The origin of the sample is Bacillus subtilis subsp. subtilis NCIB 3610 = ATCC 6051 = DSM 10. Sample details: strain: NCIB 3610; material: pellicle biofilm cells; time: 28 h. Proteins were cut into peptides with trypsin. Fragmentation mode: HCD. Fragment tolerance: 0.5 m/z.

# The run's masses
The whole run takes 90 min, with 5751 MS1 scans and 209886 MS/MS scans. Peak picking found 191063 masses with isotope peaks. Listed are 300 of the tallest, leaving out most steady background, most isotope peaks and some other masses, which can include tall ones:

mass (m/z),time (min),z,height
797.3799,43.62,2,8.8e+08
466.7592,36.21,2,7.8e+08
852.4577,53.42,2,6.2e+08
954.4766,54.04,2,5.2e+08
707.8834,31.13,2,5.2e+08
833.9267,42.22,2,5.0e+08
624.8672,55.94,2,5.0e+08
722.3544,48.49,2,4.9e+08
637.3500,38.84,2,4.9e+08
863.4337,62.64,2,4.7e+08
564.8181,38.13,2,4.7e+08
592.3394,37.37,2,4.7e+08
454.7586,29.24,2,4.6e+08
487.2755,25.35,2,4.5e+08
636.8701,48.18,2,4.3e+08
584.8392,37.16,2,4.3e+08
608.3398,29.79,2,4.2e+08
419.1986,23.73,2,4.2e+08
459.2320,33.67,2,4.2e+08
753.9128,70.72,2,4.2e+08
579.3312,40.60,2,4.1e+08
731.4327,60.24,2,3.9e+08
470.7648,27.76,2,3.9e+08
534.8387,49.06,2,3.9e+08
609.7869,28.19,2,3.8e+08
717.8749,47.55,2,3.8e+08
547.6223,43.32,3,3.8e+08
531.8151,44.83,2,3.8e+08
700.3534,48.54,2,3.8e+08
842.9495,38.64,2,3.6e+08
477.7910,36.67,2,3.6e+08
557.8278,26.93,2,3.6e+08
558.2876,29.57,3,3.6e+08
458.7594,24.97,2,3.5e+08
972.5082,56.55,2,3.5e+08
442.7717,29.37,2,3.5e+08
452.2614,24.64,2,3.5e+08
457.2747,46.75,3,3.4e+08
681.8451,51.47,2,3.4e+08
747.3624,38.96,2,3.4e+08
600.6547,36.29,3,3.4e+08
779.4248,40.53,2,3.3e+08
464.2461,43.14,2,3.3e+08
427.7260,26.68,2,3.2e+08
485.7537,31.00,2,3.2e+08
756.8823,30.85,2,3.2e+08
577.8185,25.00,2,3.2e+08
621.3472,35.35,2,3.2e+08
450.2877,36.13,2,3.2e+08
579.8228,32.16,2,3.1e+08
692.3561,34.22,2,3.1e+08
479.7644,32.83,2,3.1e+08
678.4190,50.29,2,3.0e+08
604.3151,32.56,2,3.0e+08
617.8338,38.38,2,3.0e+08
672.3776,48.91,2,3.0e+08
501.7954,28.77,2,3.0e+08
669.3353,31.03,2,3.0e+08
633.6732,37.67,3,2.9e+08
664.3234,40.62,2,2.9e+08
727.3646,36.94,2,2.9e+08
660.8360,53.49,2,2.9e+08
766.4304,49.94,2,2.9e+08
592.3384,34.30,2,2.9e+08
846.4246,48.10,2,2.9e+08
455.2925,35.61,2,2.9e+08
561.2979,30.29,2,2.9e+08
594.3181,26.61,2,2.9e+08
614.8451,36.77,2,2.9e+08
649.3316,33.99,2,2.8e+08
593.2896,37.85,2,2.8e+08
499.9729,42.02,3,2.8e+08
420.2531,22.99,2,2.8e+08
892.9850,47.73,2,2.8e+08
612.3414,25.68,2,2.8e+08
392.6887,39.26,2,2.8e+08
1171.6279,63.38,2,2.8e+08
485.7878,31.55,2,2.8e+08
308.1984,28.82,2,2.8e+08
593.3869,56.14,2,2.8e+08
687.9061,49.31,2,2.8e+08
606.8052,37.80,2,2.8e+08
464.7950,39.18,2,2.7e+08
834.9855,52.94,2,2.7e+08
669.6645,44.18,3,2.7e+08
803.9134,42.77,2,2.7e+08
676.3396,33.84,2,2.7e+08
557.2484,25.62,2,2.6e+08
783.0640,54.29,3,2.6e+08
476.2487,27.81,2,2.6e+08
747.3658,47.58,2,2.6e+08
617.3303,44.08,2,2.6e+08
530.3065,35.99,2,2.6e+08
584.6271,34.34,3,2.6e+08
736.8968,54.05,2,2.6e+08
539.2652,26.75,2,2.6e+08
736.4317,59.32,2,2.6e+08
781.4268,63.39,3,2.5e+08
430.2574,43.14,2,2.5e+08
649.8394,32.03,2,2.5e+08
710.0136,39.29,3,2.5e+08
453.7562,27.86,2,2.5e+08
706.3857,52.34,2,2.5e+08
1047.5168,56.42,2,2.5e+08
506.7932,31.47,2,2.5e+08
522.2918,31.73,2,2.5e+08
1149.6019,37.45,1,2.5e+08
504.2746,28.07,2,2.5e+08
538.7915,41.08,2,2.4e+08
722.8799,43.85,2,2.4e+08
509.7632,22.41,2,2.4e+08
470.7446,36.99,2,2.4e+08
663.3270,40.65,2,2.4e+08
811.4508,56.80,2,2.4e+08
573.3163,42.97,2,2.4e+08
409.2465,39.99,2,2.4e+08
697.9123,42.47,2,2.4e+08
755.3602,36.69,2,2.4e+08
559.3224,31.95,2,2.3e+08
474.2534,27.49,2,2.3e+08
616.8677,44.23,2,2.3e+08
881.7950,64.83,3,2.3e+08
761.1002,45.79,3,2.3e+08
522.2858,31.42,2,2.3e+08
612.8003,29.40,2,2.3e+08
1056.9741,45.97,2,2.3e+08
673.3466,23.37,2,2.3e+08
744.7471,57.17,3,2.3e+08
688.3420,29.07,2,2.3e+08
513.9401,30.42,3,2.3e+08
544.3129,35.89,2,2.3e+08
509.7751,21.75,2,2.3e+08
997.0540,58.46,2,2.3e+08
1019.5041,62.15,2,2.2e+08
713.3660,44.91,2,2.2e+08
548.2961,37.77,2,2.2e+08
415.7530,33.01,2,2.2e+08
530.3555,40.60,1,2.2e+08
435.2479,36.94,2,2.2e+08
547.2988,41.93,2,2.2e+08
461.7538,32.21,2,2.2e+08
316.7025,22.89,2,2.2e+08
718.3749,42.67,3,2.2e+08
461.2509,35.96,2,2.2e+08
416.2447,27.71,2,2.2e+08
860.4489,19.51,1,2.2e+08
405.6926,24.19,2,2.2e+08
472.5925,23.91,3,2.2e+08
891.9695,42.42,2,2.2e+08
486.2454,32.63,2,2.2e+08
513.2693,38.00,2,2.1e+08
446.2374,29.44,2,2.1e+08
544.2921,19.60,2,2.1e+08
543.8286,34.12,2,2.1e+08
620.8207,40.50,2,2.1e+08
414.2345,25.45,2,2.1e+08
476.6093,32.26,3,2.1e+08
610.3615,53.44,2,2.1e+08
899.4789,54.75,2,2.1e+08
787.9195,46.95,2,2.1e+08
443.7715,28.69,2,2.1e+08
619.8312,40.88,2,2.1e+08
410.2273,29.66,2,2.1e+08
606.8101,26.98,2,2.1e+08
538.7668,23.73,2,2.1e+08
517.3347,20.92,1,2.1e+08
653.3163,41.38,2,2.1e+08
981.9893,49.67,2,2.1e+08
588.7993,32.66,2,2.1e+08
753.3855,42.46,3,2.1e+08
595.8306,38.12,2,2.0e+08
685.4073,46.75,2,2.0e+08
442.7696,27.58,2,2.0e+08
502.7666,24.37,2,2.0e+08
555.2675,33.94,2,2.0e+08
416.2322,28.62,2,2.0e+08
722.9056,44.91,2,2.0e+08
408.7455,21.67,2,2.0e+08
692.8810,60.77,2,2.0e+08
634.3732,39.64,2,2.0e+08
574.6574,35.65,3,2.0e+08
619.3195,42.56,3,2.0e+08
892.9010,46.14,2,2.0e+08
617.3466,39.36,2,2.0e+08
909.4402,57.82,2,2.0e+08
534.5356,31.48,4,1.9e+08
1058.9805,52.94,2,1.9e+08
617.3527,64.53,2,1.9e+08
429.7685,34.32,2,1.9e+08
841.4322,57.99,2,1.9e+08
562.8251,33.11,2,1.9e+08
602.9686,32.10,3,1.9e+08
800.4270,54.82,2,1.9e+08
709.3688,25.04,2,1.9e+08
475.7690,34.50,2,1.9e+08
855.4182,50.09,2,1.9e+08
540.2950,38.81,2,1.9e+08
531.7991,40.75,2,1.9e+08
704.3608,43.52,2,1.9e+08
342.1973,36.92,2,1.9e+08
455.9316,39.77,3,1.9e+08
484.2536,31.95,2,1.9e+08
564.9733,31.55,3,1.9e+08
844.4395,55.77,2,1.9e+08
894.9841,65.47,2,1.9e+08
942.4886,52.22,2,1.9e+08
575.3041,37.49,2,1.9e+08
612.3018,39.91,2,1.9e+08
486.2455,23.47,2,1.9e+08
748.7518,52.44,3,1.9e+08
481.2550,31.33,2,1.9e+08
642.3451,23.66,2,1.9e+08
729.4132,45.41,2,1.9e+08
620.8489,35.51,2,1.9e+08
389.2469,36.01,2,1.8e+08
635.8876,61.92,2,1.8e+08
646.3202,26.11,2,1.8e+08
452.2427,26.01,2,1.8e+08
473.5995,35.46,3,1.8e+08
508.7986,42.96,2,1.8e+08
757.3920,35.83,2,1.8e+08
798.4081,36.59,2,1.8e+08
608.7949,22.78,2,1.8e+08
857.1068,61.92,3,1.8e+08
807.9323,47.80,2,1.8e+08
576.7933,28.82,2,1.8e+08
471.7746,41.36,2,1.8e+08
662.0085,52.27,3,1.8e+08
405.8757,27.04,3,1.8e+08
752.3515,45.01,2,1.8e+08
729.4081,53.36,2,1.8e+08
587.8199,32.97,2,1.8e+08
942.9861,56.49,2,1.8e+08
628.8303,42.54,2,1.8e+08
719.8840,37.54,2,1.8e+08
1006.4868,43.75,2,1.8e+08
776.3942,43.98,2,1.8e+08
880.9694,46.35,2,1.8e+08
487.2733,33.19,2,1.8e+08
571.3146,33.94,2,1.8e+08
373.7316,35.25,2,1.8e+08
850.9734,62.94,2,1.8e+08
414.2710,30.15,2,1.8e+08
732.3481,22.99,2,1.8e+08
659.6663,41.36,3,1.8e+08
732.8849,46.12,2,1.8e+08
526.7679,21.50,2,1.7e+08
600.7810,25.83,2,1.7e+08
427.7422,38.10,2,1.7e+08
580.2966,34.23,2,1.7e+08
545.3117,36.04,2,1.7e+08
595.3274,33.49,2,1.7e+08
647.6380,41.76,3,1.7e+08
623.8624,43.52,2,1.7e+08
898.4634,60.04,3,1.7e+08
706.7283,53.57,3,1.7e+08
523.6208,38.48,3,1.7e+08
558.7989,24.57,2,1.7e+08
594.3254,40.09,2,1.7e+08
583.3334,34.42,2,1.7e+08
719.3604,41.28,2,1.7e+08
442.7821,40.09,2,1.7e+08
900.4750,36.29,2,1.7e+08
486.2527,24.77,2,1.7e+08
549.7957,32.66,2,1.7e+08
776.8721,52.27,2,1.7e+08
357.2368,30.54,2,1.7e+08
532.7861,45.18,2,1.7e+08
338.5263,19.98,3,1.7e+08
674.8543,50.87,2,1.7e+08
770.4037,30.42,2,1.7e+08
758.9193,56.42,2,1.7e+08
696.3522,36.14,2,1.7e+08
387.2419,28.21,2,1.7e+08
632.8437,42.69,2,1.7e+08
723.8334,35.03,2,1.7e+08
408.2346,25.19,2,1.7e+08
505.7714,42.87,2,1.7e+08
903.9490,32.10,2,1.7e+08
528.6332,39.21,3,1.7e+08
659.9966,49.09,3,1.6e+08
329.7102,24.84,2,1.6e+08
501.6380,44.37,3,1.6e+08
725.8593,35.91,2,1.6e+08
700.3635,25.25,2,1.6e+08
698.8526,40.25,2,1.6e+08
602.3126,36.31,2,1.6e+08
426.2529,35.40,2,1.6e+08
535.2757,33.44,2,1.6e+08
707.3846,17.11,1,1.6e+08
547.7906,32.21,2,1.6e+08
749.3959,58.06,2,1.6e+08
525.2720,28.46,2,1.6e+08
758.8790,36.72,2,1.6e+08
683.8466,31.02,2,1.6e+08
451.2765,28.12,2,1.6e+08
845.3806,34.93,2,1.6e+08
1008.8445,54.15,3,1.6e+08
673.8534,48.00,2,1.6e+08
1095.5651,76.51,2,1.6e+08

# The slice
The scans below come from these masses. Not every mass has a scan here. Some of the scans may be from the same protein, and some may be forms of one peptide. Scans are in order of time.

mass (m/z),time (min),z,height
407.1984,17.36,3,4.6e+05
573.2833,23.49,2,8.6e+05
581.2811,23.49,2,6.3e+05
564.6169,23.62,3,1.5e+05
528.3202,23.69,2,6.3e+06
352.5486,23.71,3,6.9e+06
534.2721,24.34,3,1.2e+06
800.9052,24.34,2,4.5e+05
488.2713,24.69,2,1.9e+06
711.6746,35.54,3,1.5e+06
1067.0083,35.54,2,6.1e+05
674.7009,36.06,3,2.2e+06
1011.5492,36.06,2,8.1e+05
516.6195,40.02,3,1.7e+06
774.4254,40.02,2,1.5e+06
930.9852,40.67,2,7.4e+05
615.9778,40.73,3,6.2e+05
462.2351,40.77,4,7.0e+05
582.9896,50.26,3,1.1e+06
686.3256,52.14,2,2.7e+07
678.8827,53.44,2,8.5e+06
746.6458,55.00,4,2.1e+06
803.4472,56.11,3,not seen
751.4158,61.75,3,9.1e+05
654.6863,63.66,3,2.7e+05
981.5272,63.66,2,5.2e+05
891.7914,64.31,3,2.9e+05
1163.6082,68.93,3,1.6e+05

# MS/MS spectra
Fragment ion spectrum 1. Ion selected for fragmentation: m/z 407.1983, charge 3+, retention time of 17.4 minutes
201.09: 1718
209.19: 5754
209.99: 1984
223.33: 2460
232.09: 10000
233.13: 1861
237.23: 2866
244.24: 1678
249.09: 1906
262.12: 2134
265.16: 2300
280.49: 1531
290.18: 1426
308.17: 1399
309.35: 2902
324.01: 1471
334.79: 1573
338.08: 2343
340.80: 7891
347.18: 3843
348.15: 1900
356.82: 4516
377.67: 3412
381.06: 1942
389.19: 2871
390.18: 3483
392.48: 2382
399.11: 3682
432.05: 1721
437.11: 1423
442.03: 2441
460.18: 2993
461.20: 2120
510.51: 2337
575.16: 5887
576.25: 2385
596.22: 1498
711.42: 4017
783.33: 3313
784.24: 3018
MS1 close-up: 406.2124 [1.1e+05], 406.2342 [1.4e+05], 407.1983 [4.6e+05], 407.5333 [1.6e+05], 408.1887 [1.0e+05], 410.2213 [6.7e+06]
Peak annotations: 232.09: y2 +GR; 347.18: y3 +D; 460.18: y4 +L; 356.82: y6^2 +HD; 783.33: y7 +A; 392.48: y7^2; 510.51: y9^2 +HV; 340.80: y9^3; 201.09: b2 +AE; 338.08: b3 +H; 437.11: b4 or b8^2; 575.16: y5 or y10^2
First choice: AEHVAHDLDGR 0.99

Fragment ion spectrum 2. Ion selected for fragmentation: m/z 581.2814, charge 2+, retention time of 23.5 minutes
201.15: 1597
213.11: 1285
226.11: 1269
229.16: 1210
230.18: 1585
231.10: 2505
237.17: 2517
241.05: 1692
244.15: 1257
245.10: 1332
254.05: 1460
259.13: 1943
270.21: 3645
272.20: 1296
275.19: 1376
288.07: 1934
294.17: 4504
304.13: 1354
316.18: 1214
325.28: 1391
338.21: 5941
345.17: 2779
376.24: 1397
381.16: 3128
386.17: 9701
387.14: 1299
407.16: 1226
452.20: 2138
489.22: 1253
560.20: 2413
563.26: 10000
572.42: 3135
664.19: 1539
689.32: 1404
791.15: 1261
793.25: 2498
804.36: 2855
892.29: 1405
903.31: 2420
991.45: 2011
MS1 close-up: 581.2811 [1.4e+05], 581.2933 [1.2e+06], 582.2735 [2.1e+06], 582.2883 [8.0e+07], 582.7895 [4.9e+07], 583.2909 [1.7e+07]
Peak annotations: 272.20: y2 +PR; 386.17: y3 +N; 791.15: y6 +EM[+15.9949]E; 892.29: y7 +T; 991.45: y8 +V; 270.21: b3 +LGV; 254.05: y2-18; 572.42: precursor-18^2; 387.14: y3 M+1
First choice: LGVTEM[+15.9949]ENPR 0.95

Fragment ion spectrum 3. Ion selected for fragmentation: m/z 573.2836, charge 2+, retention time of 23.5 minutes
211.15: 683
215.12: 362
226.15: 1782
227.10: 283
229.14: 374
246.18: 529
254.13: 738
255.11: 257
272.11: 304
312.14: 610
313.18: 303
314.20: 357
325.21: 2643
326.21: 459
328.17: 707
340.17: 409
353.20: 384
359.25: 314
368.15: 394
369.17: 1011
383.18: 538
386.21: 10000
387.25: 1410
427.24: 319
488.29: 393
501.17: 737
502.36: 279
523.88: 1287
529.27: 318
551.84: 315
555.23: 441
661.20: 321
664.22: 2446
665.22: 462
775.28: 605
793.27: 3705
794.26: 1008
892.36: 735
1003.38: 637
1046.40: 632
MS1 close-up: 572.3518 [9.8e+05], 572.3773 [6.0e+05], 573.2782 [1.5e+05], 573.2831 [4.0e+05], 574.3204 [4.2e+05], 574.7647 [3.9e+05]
Compared with scan 2, the neutral mass is about 16.00 Da lighter. Recurring here: that scan's y2 and y3. Moved by the same mass: scan 2's y6 to 775.28.
Peak annotations: 272.11: y2 +PR; 386.21: y3 +N; 775.28: y6 +EME; 488.29: y8^2 +VT; 254.13: y2-18; 368.15: y3-18; 369.17: y3-17; 353.20: b4-18; 387.25: y3 M+1
First choice: LGVTEMENPR 0.90

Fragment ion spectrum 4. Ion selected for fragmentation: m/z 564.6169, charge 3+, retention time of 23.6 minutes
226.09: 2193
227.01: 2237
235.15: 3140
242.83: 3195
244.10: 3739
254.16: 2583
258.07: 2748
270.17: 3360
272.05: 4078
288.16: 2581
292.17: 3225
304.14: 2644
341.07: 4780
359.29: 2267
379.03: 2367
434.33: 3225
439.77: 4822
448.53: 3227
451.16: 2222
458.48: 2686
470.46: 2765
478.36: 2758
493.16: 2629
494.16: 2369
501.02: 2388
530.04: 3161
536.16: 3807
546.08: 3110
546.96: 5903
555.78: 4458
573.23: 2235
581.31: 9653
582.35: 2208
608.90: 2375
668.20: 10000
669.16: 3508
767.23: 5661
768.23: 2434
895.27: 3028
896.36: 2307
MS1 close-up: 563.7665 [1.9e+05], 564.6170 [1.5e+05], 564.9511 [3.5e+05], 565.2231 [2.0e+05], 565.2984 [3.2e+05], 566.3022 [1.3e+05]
Peak annotations: 581.31: y5; 668.20: y6 +S; 767.23: y7 +V; 895.27: y8 +Q; 448.53: y8^2; 530.04: y9^2 +Y; 573.23: y10^2 +S; 608.90: y11^2 +A; 546.96: b6 or b11-18^2; 582.35: y5 M+1; 669.16: y6 M+1; 768.23: y7 M+1
First choice: STTSVASYQVSPHTAR 0.99

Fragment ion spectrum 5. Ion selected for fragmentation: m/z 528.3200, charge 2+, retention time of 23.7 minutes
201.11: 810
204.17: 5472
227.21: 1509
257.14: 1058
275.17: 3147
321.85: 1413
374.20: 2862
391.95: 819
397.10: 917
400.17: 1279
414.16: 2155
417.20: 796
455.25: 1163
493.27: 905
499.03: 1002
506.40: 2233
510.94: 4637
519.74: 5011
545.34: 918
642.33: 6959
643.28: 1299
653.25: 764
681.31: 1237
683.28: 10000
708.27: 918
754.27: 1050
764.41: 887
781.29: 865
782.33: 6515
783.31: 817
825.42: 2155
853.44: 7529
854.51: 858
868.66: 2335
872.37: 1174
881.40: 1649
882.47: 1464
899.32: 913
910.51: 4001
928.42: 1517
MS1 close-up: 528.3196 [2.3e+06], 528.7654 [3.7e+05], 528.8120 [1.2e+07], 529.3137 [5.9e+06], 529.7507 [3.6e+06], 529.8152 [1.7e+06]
Peak annotations: 545.34: y5; 642.33: y6 +P; 321.85: y6^2; 414.16: b4; 681.31: b7 +PAV; 782.33: b8 +T; 881.40: b9 +V; 257.14: y2-17; 397.10: b4-17; 493.27: b5-18; 764.41: b8-18; 653.25: a7; 643.28: y6 M+1; 783.31: b8 M+1
First choice: GLSRPAVTVR 0.99

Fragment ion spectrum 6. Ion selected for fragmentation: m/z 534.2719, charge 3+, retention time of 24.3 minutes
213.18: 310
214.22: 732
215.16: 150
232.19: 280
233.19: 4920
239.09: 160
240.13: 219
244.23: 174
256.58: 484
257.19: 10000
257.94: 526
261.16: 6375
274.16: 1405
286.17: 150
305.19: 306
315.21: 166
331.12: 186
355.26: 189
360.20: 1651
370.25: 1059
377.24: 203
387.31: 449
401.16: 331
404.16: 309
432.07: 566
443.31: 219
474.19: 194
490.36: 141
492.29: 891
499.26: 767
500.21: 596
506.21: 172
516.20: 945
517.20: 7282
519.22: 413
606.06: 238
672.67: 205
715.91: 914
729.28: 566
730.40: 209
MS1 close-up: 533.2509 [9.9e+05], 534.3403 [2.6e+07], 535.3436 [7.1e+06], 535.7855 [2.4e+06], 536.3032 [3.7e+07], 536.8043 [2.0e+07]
Peak annotations: 432.07: y4; 519.22: y5 +S; 729.28: y7 +PI; 715.91: y13^2; 257.94: b3 +GLS; 730.40: y7 M+1
First choice: GLSDQNEKPISPGMK 0.90

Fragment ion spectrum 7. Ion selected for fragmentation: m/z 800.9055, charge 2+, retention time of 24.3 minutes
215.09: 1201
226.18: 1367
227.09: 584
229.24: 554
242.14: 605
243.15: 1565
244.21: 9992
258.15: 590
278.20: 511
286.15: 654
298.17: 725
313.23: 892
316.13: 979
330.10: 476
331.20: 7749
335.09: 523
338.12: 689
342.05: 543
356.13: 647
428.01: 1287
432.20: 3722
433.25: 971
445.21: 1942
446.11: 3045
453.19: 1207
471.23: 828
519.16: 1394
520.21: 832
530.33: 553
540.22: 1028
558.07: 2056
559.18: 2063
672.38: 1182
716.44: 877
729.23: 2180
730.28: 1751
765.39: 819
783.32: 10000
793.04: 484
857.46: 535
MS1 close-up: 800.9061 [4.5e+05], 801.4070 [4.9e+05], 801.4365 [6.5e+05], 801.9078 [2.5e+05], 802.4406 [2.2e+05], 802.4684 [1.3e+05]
The same neutral mass as scan 6, in a different charge state and at about the same time. The peaks in common include that scan's b3, y4, y5 and y7.
Peak annotations: 278.20: y2 +MK; 335.09: y3 +G; 432.20: y4 +P; 519.16: y5 +S; 729.23: y7 +PI; 857.46: y8 +K; 672.38: y12^2; 258.15: b3 +GLS; 433.25: y4 M+1
First choice: GLSDQNEKPISPGMK 0.90

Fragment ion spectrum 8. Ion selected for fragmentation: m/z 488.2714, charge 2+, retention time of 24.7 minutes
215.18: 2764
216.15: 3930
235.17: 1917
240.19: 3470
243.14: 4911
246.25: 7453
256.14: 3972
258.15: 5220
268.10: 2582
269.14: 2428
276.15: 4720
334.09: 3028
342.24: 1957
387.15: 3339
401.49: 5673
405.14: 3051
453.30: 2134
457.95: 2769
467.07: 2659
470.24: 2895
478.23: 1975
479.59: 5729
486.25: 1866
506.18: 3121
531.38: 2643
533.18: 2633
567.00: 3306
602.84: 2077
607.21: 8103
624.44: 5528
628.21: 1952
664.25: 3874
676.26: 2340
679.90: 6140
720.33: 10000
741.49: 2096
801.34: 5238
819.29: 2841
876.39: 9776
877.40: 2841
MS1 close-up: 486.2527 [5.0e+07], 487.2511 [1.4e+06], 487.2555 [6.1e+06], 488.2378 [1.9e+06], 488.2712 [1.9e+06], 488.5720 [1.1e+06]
Peak annotations: 276.15: y2 +EK; 405.14: y3 +E; 506.18: y4 +T; 607.21: y5 +T; 720.33: y6 +L; 819.29: y7 +V; 876.39: y8 +G; 256.14: b3 +VGV; 470.24: b5 +LT; 479.59: precursor-18^2; 877.40: y8 M+1
First choice: VGVLTTEEK 0.99

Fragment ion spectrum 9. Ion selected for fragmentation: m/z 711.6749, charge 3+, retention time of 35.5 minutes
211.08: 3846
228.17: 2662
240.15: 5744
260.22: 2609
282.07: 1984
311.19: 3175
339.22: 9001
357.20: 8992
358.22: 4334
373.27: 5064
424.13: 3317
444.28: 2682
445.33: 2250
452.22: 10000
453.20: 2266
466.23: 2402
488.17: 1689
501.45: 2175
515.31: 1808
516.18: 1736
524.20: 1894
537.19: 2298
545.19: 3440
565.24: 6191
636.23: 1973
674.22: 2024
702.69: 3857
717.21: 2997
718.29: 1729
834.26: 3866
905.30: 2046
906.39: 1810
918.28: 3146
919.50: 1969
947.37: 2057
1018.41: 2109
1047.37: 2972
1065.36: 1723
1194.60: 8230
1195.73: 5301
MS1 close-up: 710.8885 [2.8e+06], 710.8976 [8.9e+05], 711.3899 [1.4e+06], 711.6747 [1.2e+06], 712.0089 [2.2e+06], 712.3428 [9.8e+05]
Peak annotations: 488.17: y4; 545.19: y5 +G; 674.22: y6 +E; 947.37: y8 +IC[+57.0215]; 1018.41: y9 +A; 565.24: b4; 636.23: b5 +A; 905.30: b8 +PTA; 537.19: a4; 834.26: y7 or b7
First choice: YTHYAPTAPLAIC[+57.0215]EGSPER 0.99

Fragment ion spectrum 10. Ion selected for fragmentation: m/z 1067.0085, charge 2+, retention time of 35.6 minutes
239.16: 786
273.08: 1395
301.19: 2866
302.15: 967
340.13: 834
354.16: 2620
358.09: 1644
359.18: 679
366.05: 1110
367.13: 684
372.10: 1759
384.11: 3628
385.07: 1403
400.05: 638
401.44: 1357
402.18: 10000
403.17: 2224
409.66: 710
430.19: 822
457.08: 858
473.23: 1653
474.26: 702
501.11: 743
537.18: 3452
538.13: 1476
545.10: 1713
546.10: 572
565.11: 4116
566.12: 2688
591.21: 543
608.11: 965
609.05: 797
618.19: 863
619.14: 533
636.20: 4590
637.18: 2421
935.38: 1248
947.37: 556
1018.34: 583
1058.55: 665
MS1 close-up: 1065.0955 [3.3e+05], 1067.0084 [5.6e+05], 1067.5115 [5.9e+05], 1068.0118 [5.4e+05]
The same neutral mass as scan 9, at another charge and at about the same time. Recurring here: scan 9's b4, b5, y5, y8 and y9.
Peak annotations: 545.10: y5; 947.37: y8 +IC[+57.0215]E; 1018.34: y9 +A; 935.38: y17^2; 402.18: b3 +YTH; 565.11: b4 +Y; 636.20: b5 +A; 384.11: b3-18; 618.19: b5-18; 537.18: a4; 608.11: a5; 403.17: b3 M+1; 546.10: y5 M+1; 637.18: b5 M+1
First choice: YTHYAPTAPLAIC[+57.0215]EGSPER 0.99

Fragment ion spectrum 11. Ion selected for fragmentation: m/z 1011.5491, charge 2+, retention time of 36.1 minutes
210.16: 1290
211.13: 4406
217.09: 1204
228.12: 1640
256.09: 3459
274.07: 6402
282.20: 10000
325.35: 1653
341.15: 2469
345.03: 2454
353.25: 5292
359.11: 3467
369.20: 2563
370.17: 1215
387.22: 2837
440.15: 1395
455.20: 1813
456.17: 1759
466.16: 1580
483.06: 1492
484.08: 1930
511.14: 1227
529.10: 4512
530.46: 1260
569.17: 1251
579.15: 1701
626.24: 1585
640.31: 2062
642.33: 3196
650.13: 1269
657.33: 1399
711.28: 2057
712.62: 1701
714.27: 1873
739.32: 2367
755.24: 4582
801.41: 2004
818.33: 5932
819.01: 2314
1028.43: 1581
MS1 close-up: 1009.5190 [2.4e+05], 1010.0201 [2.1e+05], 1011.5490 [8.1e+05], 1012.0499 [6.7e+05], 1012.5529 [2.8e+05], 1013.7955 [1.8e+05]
Peak annotations: 345.03: y3 +PTK; 529.10: y5 +PS; 657.33: y6 +K; 714.27: y7 +G; 801.41: y8 +S; 1028.43: y10 +NL; 642.33: y13^2 +PSA; 217.09: b2 +ES; 274.07: b3 +G; 387.22: b4 +L; 484.08: b5 +P; 739.32: b8 +IAA; 511.14: y5-18; 256.09: b3-18; 369.20: b4-18; 466.16: b5-18; 579.15: b6-18; 650.13: b7-18; 359.11: a4; 569.17: a6; 711.28: a8; 640.31: a7 or y6-17; 818.33: b9-18 or y17^2
First choice: ESGLPIAAPSANLSGKPSPTK 0.99

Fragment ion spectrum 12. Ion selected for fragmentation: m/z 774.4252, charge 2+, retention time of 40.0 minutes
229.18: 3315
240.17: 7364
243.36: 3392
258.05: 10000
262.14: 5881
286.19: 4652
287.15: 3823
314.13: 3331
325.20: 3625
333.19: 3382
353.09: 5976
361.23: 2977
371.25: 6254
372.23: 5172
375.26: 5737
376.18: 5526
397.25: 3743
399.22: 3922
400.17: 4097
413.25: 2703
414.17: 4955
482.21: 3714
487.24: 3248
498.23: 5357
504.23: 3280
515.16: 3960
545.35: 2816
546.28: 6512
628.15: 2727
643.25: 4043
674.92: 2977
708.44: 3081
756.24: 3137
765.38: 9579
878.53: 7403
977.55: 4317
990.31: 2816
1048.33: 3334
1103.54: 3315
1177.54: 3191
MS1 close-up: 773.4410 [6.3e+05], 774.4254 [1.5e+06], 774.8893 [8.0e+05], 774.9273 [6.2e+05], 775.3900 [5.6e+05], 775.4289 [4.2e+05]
Peak annotations: 262.14: y2 +DK; 361.23: y3 +V; 498.23: y4 +H; 708.44: y6 +PI; 878.53: y8 +IG; 977.55: y9 +V; 1177.54: y11 +EA; 258.05: b2 +EQ; 371.25: b3 +I; 240.17: b2-18; 353.09: b3-18; 482.21: b4-18
First choice: EQIEAVIGPIHVDK 0.99

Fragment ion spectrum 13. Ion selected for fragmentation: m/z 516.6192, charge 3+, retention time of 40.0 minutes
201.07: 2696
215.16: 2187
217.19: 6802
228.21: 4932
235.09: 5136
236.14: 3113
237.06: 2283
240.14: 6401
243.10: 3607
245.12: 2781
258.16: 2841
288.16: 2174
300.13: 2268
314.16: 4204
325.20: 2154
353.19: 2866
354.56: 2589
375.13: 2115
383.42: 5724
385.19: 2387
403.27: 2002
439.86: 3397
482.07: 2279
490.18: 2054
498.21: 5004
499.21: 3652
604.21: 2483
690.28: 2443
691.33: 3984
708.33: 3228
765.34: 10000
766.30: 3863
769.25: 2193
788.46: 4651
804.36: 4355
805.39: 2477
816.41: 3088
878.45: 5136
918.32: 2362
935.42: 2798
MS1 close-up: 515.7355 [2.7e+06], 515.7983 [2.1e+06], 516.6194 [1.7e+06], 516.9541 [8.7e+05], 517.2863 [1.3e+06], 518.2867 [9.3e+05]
The same neutral mass as scan 12, at another charge and at about the same time. The peaks in common include scan 12's b2, y4, y6 and y8.
Peak annotations: 498.21: y4; 708.33: y6 +PI; 354.56: y6^2; 765.34: y7 +G; 383.42: y7^2; 878.45: y8 +I; 439.86: y8^2; 258.16: b2 +EQ; 245.12: y2-17; 690.28: y6-18; 353.19: b3-18; 482.07: b4-18; 766.30: y7 M+1
First choice: EQIEAVIGPIHVDK 0.90

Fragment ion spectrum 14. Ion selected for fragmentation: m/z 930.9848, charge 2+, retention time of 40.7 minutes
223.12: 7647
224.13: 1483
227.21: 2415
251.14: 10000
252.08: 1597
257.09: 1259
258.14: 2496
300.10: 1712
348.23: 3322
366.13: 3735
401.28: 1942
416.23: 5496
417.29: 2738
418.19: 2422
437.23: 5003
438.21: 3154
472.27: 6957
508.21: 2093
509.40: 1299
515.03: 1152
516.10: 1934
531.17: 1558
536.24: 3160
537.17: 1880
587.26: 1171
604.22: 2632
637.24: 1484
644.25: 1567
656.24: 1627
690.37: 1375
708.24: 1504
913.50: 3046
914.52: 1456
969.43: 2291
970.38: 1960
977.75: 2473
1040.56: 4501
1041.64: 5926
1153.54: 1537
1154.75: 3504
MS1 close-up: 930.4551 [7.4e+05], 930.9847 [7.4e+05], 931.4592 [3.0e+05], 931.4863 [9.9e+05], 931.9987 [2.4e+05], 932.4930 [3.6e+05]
Peak annotations: 969.43: y9; 1040.56: y10 +A; 1153.54: y11 +I; 251.14: b2 +HL; 366.13: b3 +D; 536.24: b5 +AV; 637.24: b6 +T; 708.24: b7 +A; 348.23: b3-18; 690.37: b7-18; 223.12: a2; 508.21: a5; 437.23: y3 or b4
First choice: HLDAVTAIAGSGPAYVYR 0.90

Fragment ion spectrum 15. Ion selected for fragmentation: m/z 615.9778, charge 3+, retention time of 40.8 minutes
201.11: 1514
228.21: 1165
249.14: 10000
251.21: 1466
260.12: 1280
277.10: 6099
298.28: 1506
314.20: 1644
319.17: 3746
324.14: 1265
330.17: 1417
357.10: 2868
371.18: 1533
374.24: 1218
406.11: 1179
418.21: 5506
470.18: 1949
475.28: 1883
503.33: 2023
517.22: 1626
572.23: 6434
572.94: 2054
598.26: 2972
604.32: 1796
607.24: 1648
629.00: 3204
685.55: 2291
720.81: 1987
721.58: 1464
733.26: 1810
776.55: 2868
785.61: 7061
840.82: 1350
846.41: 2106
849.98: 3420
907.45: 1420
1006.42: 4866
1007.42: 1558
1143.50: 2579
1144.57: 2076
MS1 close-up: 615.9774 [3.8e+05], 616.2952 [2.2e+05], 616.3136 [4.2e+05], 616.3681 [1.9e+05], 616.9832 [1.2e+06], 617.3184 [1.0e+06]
Peak annotations: 374.24: y3 +AKR; 475.28: y4 +T; 604.32: y5 +E; 733.26: y6 +E; 846.41: y7 +I; 1006.42: y8 +C[+57.0215]; 1143.50: y9 +H; 629.00: y10^2 +I; 685.55: y11^2 +I; 720.81: y12^2 +A; 785.61: y13^2 +E; 849.98: y14^2 +E; 277.10: b2 +FE; 406.11: b3 +E; 357.10: y3-17; 776.55: y13-18^2; 840.82: y14-18^2; 249.14: a2; 572.23: y9^2 or b5-18; 1007.42: y8 M+1; 1144.57: y9 M+1
First choice: FEEAIIHC[+57.0215]IEETAKR 0.99

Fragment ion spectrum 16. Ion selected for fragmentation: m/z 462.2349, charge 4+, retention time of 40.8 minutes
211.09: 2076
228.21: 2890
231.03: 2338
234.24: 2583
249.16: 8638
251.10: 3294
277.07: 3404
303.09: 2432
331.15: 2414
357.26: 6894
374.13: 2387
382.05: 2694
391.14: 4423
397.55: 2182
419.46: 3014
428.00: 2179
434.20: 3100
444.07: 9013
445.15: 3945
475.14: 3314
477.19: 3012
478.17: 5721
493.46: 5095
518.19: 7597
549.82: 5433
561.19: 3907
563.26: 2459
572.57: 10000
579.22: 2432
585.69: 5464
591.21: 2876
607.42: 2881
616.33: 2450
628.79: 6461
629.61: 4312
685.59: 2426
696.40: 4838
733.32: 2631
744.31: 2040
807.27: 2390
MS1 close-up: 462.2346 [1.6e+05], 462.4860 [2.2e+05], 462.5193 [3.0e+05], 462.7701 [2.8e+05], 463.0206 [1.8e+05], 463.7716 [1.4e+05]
The same neutral mass as scan 15, at another charge and at about the same time. Recurring here: that scan's b2, y3, y4, y6, y10^2 and y11^2.
Peak annotations: 303.09: y2 +KR; 374.13: y3 +A; 475.14: y4 +T; 733.32: y6 +EE; 572.57: y9^2 +HC[+57.0215]I; 382.05: y9^3; 628.79: y10^2 +I; 685.59: y11^2 +I; 277.07: b2 +FE; 477.19: b4 +EA; 563.26: y9-18^2; 249.16: a2
First choice: FEEAIIHC[+57.0215]IEETAKR 0.99

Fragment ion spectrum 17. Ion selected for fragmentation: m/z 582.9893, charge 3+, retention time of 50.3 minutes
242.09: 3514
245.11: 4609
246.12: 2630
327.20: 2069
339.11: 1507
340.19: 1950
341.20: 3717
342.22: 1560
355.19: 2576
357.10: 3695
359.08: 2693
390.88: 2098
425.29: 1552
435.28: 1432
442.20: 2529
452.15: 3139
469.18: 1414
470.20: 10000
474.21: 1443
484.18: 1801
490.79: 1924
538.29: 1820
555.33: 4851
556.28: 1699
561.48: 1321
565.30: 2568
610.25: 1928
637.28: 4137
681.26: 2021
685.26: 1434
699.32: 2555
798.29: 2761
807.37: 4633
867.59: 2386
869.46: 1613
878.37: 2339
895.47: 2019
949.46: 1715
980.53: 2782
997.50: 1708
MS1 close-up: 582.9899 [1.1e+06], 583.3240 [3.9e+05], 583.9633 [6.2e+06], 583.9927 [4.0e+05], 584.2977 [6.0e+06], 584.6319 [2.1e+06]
Peak annotations: 359.08: y3 +ALR; 474.21: y4 +D; 637.28: y5 +Y; 807.37: y7 +GL; 878.37: y8 +A; 949.46: y9 +A; 469.18: b4; 699.32: b6 +ET; 798.29: b7 +V; 869.46: b8 +A; 435.28: b8^2; 997.50: b10 +AG; 341.20: y3-18; 339.11: b3-17; 452.15: b4-17; 681.26: b6-18
First choice: RAQLETVAAGLYDALR 0.99

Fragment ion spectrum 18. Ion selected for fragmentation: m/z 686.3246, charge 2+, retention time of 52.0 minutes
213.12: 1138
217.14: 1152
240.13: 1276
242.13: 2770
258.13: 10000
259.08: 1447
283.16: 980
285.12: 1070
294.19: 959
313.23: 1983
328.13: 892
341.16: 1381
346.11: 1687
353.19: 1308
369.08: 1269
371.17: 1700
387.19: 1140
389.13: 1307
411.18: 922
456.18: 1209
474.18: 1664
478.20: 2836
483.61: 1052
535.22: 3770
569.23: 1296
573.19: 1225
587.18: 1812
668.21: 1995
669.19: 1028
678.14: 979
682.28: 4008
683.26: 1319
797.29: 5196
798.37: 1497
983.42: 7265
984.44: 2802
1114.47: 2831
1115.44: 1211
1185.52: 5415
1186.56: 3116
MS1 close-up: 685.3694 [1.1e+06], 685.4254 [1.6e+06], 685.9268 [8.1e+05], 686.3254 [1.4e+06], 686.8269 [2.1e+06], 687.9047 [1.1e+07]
Peak annotations: 294.19: y2 +FK; 478.20: y4 +PS; 535.22: y5 +G; 682.28: y6 +F; 797.29: y7 +D; 983.42: y8 +W; 1114.47: y9 +M; 1185.52: y10 +A; 258.13: b3 +SVA; 389.13: b4 +M; 240.13: b3-18; 371.17: b4-18; 683.26: y6 M+1; 798.37: y7 M+1; 984.44: y8 M+1; 1115.44: y9 M+1; 1186.56: y10 M+1
First choice: SVAMWDFGPSFK 0.99

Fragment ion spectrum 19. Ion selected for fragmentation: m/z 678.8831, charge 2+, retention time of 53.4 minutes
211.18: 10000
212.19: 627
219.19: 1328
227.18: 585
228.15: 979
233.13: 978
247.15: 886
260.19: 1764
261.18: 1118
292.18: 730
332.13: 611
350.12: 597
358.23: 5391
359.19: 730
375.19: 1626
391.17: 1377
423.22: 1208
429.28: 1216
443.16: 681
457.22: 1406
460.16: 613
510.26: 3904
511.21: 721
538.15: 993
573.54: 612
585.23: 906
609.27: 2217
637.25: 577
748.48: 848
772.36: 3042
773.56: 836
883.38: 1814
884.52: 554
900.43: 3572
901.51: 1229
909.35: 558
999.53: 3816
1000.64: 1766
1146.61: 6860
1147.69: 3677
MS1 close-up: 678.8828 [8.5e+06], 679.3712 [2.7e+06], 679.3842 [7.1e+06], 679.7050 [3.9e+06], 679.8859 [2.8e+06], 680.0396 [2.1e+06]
Peak annotations: 260.19: y2 +LK; 423.22: y3 +Y; 510.26: y4 +S; 609.27: y5 +V; 772.36: y6 +Y; 900.43: y7 +Q; 999.53: y8 +V; 1146.61: y9 +F; 211.18: b2 +PL; 358.23: b3 +F; 457.22: b4 +V; 585.23: b5 +Q; 748.48: b6 +Y; 883.38: y7-17; 429.28: a4; 359.19: b3 M+1; 511.21: y4 M+1; 884.52: y7-17 M+1; 901.51: y7 M+1; 1000.64: y8 M+1; 1147.69: y9 M+1
First choice: PLFVQYVSYLK 0.99

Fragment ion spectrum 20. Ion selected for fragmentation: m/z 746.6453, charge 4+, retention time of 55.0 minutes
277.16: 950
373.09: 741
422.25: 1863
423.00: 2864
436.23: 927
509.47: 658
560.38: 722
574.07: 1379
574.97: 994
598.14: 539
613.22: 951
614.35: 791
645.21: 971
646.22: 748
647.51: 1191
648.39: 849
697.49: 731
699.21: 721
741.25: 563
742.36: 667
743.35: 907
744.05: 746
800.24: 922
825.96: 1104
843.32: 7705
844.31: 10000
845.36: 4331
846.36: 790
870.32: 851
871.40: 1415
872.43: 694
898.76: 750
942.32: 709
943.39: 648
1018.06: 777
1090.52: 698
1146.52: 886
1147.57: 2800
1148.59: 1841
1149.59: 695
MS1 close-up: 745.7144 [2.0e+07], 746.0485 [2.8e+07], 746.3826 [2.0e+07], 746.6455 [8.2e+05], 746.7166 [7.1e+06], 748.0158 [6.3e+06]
Peak annotations: none made
First choice: no peptide assigned

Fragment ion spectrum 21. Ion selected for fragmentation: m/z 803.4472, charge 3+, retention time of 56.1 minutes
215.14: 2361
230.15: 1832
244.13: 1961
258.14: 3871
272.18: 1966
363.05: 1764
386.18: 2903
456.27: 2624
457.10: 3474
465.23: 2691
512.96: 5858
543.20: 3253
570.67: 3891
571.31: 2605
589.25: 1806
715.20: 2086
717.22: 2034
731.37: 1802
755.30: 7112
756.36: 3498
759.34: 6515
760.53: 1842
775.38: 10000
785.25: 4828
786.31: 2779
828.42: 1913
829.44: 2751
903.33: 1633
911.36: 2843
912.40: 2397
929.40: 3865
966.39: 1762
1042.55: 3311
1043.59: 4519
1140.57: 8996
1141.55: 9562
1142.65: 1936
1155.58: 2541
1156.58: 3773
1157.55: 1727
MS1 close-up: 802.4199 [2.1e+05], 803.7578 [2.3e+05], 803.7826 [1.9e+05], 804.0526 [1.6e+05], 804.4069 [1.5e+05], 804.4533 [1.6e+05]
Peak annotations: 272.18: y2 +PR; 543.20: y5 +ALS; 755.30: y7 +PD; 1043.59: y9 +C[+57.0215]K; 1140.57: y10 +P; 570.67: y10^2; 589.25: y16^3; 715.20: b6; 828.42: b7 +L; 929.40: b8 +T; 465.23: b8^2; 1042.55: b9 +L; 1155.58: b10 +I; 731.37: y13-18^2; 456.27: y12^3 or b8-18^2; 911.36: y17^2 or b8-18; 756.36: y7 M+1
First choice: RFWPGALTLILPC[+57.0215]KPDALSPR 0.99

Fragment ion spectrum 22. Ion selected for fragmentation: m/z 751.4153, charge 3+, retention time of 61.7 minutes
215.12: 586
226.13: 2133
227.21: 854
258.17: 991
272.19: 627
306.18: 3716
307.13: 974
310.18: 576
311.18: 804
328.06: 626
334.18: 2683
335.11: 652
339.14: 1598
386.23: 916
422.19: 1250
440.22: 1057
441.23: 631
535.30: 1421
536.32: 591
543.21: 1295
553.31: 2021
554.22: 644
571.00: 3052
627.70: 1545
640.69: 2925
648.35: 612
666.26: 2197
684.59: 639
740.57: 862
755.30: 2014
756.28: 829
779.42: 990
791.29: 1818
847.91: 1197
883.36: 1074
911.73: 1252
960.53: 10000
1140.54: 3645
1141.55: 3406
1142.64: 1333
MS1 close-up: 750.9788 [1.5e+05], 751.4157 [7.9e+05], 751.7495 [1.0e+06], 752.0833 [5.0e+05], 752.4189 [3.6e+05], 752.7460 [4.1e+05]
Relative to scan 21, the neutral mass is about 156.10 Da lighter. Recurring here: scan 21's y5, y7, y10 and y10^2.
Peak annotations: 543.21: y5; 755.30: y7 +PD; 883.36: y8 +K; 1140.54: y10 +PC[+57.0215]; 571.00: y10^2; 627.70: y11^2 +L; 791.29: y14^2 +TLI; 847.91: y15^2 +L; 911.73: y17^2 +GA; 960.53: y18^2 +P; 334.18: b2 +FW; 306.18: a2; 740.57: y13^2 or b13-18^2; 756.28: y7 M+1
First choice: FWPGALTLILPC[+57.0215]KPDALSPR 0.99

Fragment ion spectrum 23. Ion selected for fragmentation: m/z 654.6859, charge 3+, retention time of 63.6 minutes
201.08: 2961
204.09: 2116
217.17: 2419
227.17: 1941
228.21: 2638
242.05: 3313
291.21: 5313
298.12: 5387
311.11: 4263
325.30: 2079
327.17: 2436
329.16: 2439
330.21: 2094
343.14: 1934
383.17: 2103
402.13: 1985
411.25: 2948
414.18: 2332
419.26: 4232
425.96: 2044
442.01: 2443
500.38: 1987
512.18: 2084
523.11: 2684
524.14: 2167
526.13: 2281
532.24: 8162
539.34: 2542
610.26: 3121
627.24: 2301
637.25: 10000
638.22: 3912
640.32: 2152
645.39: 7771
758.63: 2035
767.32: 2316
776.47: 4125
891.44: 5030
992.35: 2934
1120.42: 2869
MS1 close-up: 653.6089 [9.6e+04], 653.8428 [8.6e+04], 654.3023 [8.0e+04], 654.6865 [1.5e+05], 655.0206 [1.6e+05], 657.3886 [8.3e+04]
Peak annotations: 204.09: y2 +GK; 291.21: y3 +S; 419.26: y4 +Q; 645.39: y6 +LL; 891.44: y8 +DM; 992.35: y9 +T; 1120.42: y11 +GA; 298.12: b3 +ALI; 411.25: b4 +L; 539.34: b5 +Q; 640.32: b6 +T; 402.13: y4-17; 767.32: y15-18^2; 532.24: y5 or y10^2; 776.47: y7 or y15^2
First choice: ALILQTMAGATDMLLQSGK 0.99

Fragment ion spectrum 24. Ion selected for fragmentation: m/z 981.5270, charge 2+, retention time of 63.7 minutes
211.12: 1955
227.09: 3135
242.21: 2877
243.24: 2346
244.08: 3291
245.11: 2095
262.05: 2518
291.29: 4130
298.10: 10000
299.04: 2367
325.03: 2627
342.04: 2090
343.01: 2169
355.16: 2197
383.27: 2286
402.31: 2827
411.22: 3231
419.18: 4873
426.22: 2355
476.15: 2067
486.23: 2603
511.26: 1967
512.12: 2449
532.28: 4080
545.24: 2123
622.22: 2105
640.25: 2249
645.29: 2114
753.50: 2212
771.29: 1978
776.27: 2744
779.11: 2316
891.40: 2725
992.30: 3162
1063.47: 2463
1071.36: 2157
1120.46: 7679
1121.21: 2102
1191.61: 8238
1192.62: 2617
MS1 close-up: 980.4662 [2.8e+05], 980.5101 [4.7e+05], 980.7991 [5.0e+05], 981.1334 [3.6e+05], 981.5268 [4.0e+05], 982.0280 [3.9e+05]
Same neutral mass as scan 23, in a different charge state and at about the same time. The peaks in common include that scan's b4, b6, y3, y4, y6, y8, y9 and y11.
Peak annotations: 291.29: y3 +SGK; 419.18: y4 +Q; 532.28: y5 +L; 645.29: y6 +L; 891.40: y8 +DM; 992.30: y9 +T; 1063.47: y10 +A; 1120.46: y11 +G; 1191.61: y12 +A; 298.10: b3 +ALI; 411.22: b4 +L; 640.25: b6 +QT; 771.29: b7 +M; 622.22: b6-18; 753.50: b7-18; 383.27: a4; 511.26: a5; 776.27: y7 or y15^2; 1192.62: y12 M+1
First choice: ALILQTMAGATDMLLQSGK 0.99

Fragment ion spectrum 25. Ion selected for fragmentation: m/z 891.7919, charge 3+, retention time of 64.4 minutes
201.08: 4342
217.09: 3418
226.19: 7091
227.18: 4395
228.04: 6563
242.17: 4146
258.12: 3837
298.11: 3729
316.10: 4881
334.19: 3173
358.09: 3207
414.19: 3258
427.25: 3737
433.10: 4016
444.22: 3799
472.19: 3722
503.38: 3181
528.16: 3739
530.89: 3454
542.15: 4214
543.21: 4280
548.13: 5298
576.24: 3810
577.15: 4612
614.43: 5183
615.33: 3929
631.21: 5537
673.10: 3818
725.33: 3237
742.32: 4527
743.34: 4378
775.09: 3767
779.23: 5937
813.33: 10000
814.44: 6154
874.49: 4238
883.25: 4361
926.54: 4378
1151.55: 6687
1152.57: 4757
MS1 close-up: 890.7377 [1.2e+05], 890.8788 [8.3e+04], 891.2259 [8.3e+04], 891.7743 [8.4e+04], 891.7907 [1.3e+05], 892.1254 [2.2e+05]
Peak annotations: 472.19: y4; 543.21: y5 +A; 614.43: y6 +A; 742.32: y7 +Q; 813.33: y8 +A; 926.54: y9 +I; 1151.55: y11 +PQ; 334.19: b2 +WF; 433.10: b3 +V; 548.13: b4 +D; 874.49: b15^2; 814.44: y8 M+1; 1152.57: y11 M+1
First choice: WFVDVTDELSTNDPQIAQAAALLR 0.99

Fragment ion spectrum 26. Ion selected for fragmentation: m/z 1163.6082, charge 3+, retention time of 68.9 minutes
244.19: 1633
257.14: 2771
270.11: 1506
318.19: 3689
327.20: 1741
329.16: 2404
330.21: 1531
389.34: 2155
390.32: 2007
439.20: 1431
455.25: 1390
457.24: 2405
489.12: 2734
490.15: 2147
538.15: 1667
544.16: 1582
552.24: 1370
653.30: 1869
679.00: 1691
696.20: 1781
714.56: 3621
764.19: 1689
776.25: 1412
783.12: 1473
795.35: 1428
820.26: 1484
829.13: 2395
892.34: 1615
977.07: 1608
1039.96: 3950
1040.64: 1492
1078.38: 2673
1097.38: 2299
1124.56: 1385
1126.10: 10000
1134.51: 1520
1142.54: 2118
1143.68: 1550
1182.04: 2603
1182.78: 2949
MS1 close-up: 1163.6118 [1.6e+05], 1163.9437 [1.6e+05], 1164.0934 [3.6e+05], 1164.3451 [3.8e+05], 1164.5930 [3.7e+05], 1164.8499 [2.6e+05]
Peak annotations: 1142.54: y9; 1134.51: y20^2; 1126.10: y32^3; 318.19: b3 +IGF; 820.26: b9; 1124.56: y9-18; 1143.68: y9 M+1
First choice: IGFVGAGSMAEAMINGILQSGITKPEHIYITNR 0.60; alternatively none of these 0.40

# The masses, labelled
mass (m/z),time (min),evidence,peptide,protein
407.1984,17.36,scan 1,AEHVAHDLDGR,ywlC
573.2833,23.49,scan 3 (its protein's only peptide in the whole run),LGVTEMENPR,Uncharacterized protein (A0A1J0AKW7) (rests on one peptide)
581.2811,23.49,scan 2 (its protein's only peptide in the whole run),LGVTEM[+15.9949]ENPR,Uncharacterized protein (A0A1J0AKW7) (rests on one peptide)
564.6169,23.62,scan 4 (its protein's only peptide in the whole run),STTSVASYQVSPHTAR,spoIISB (rests on one peptide)
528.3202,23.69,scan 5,GLSRPAVTVR,oppB
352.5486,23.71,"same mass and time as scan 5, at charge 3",GLSRPAVTVR,oppB
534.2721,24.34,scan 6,GLSDQNEKPISPGMK,ywlC
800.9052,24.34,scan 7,GLSDQNEKPISPGMK,ywlC
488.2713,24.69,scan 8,VGVLTTEEK,ywlC
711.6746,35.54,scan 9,YTHYAPTAPLAIC[+57.0215]EGSPER,ywlC
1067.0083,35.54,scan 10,YTHYAPTAPLAIC[+57.0215]EGSPER,ywlC
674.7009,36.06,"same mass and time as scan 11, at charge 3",ESGLPIAAPSANLSGKPSPTK,ywlC
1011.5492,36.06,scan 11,ESGLPIAAPSANLSGKPSPTK,ywlC
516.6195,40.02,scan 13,EQIEAVIGPIHVDK,ywlC
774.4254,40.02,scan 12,EQIEAVIGPIHVDK,ywlC
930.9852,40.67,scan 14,HLDAVTAIAGSGPAYVYR,proI
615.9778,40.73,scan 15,FEEAIIHC[+57.0215]IEETAKR,proI
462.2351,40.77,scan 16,FEEAIIHC[+57.0215]IEETAKR,proI
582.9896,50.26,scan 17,RAQLETVAAGLYDALR,ywlC
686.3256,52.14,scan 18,SVAMWDFGPSFK,oppB
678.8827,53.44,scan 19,PLFVQYVSYLK,oppB
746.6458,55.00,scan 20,not assigned,-
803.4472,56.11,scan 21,RFWPGALTLILPC[+57.0215]KPDALSPR,ywlC
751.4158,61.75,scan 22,FWPGALTLILPC[+57.0215]KPDALSPR,ywlC
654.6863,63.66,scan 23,ALILQTMAGATDMLLQSGK,proI
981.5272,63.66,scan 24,ALILQTMAGATDMLLQSGK,proI
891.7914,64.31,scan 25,WFVDVTDELSTNDPQIAQAAALLR,ywlC
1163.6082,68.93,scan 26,IGFVGAGSMAEAMINGILQSGITKPEHIYITNR (uncertain),"proI, if the peptide is right"

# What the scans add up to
- Scans 1, 6, 7, 8, 9, 10, 11, 12, 13, 17, 21, 22 and 25: 10 peptides of Threonylcarbamoyl-AMP synthase (ywlC, P39153). These scans cover residues 6-29, 96-116, 140-171, 208-255, 270-278 and 293-308 of its 346 residues.
- Scans 5, 18 and 19: 3 peptides of Oligopeptide transport system permease protein OppB (oppB, P24138). These scans cover residues 58-80 and 211-220 of its 311 residues.
- Scans 14, 15, 16, 23 and 24: 3 peptides of Pyrroline-5-carboxylate reductase 2 (proI, P54552). These scans cover residues 163-180, 201-219 and 247-261 of its 278 residues. Scan 26 may belong here too.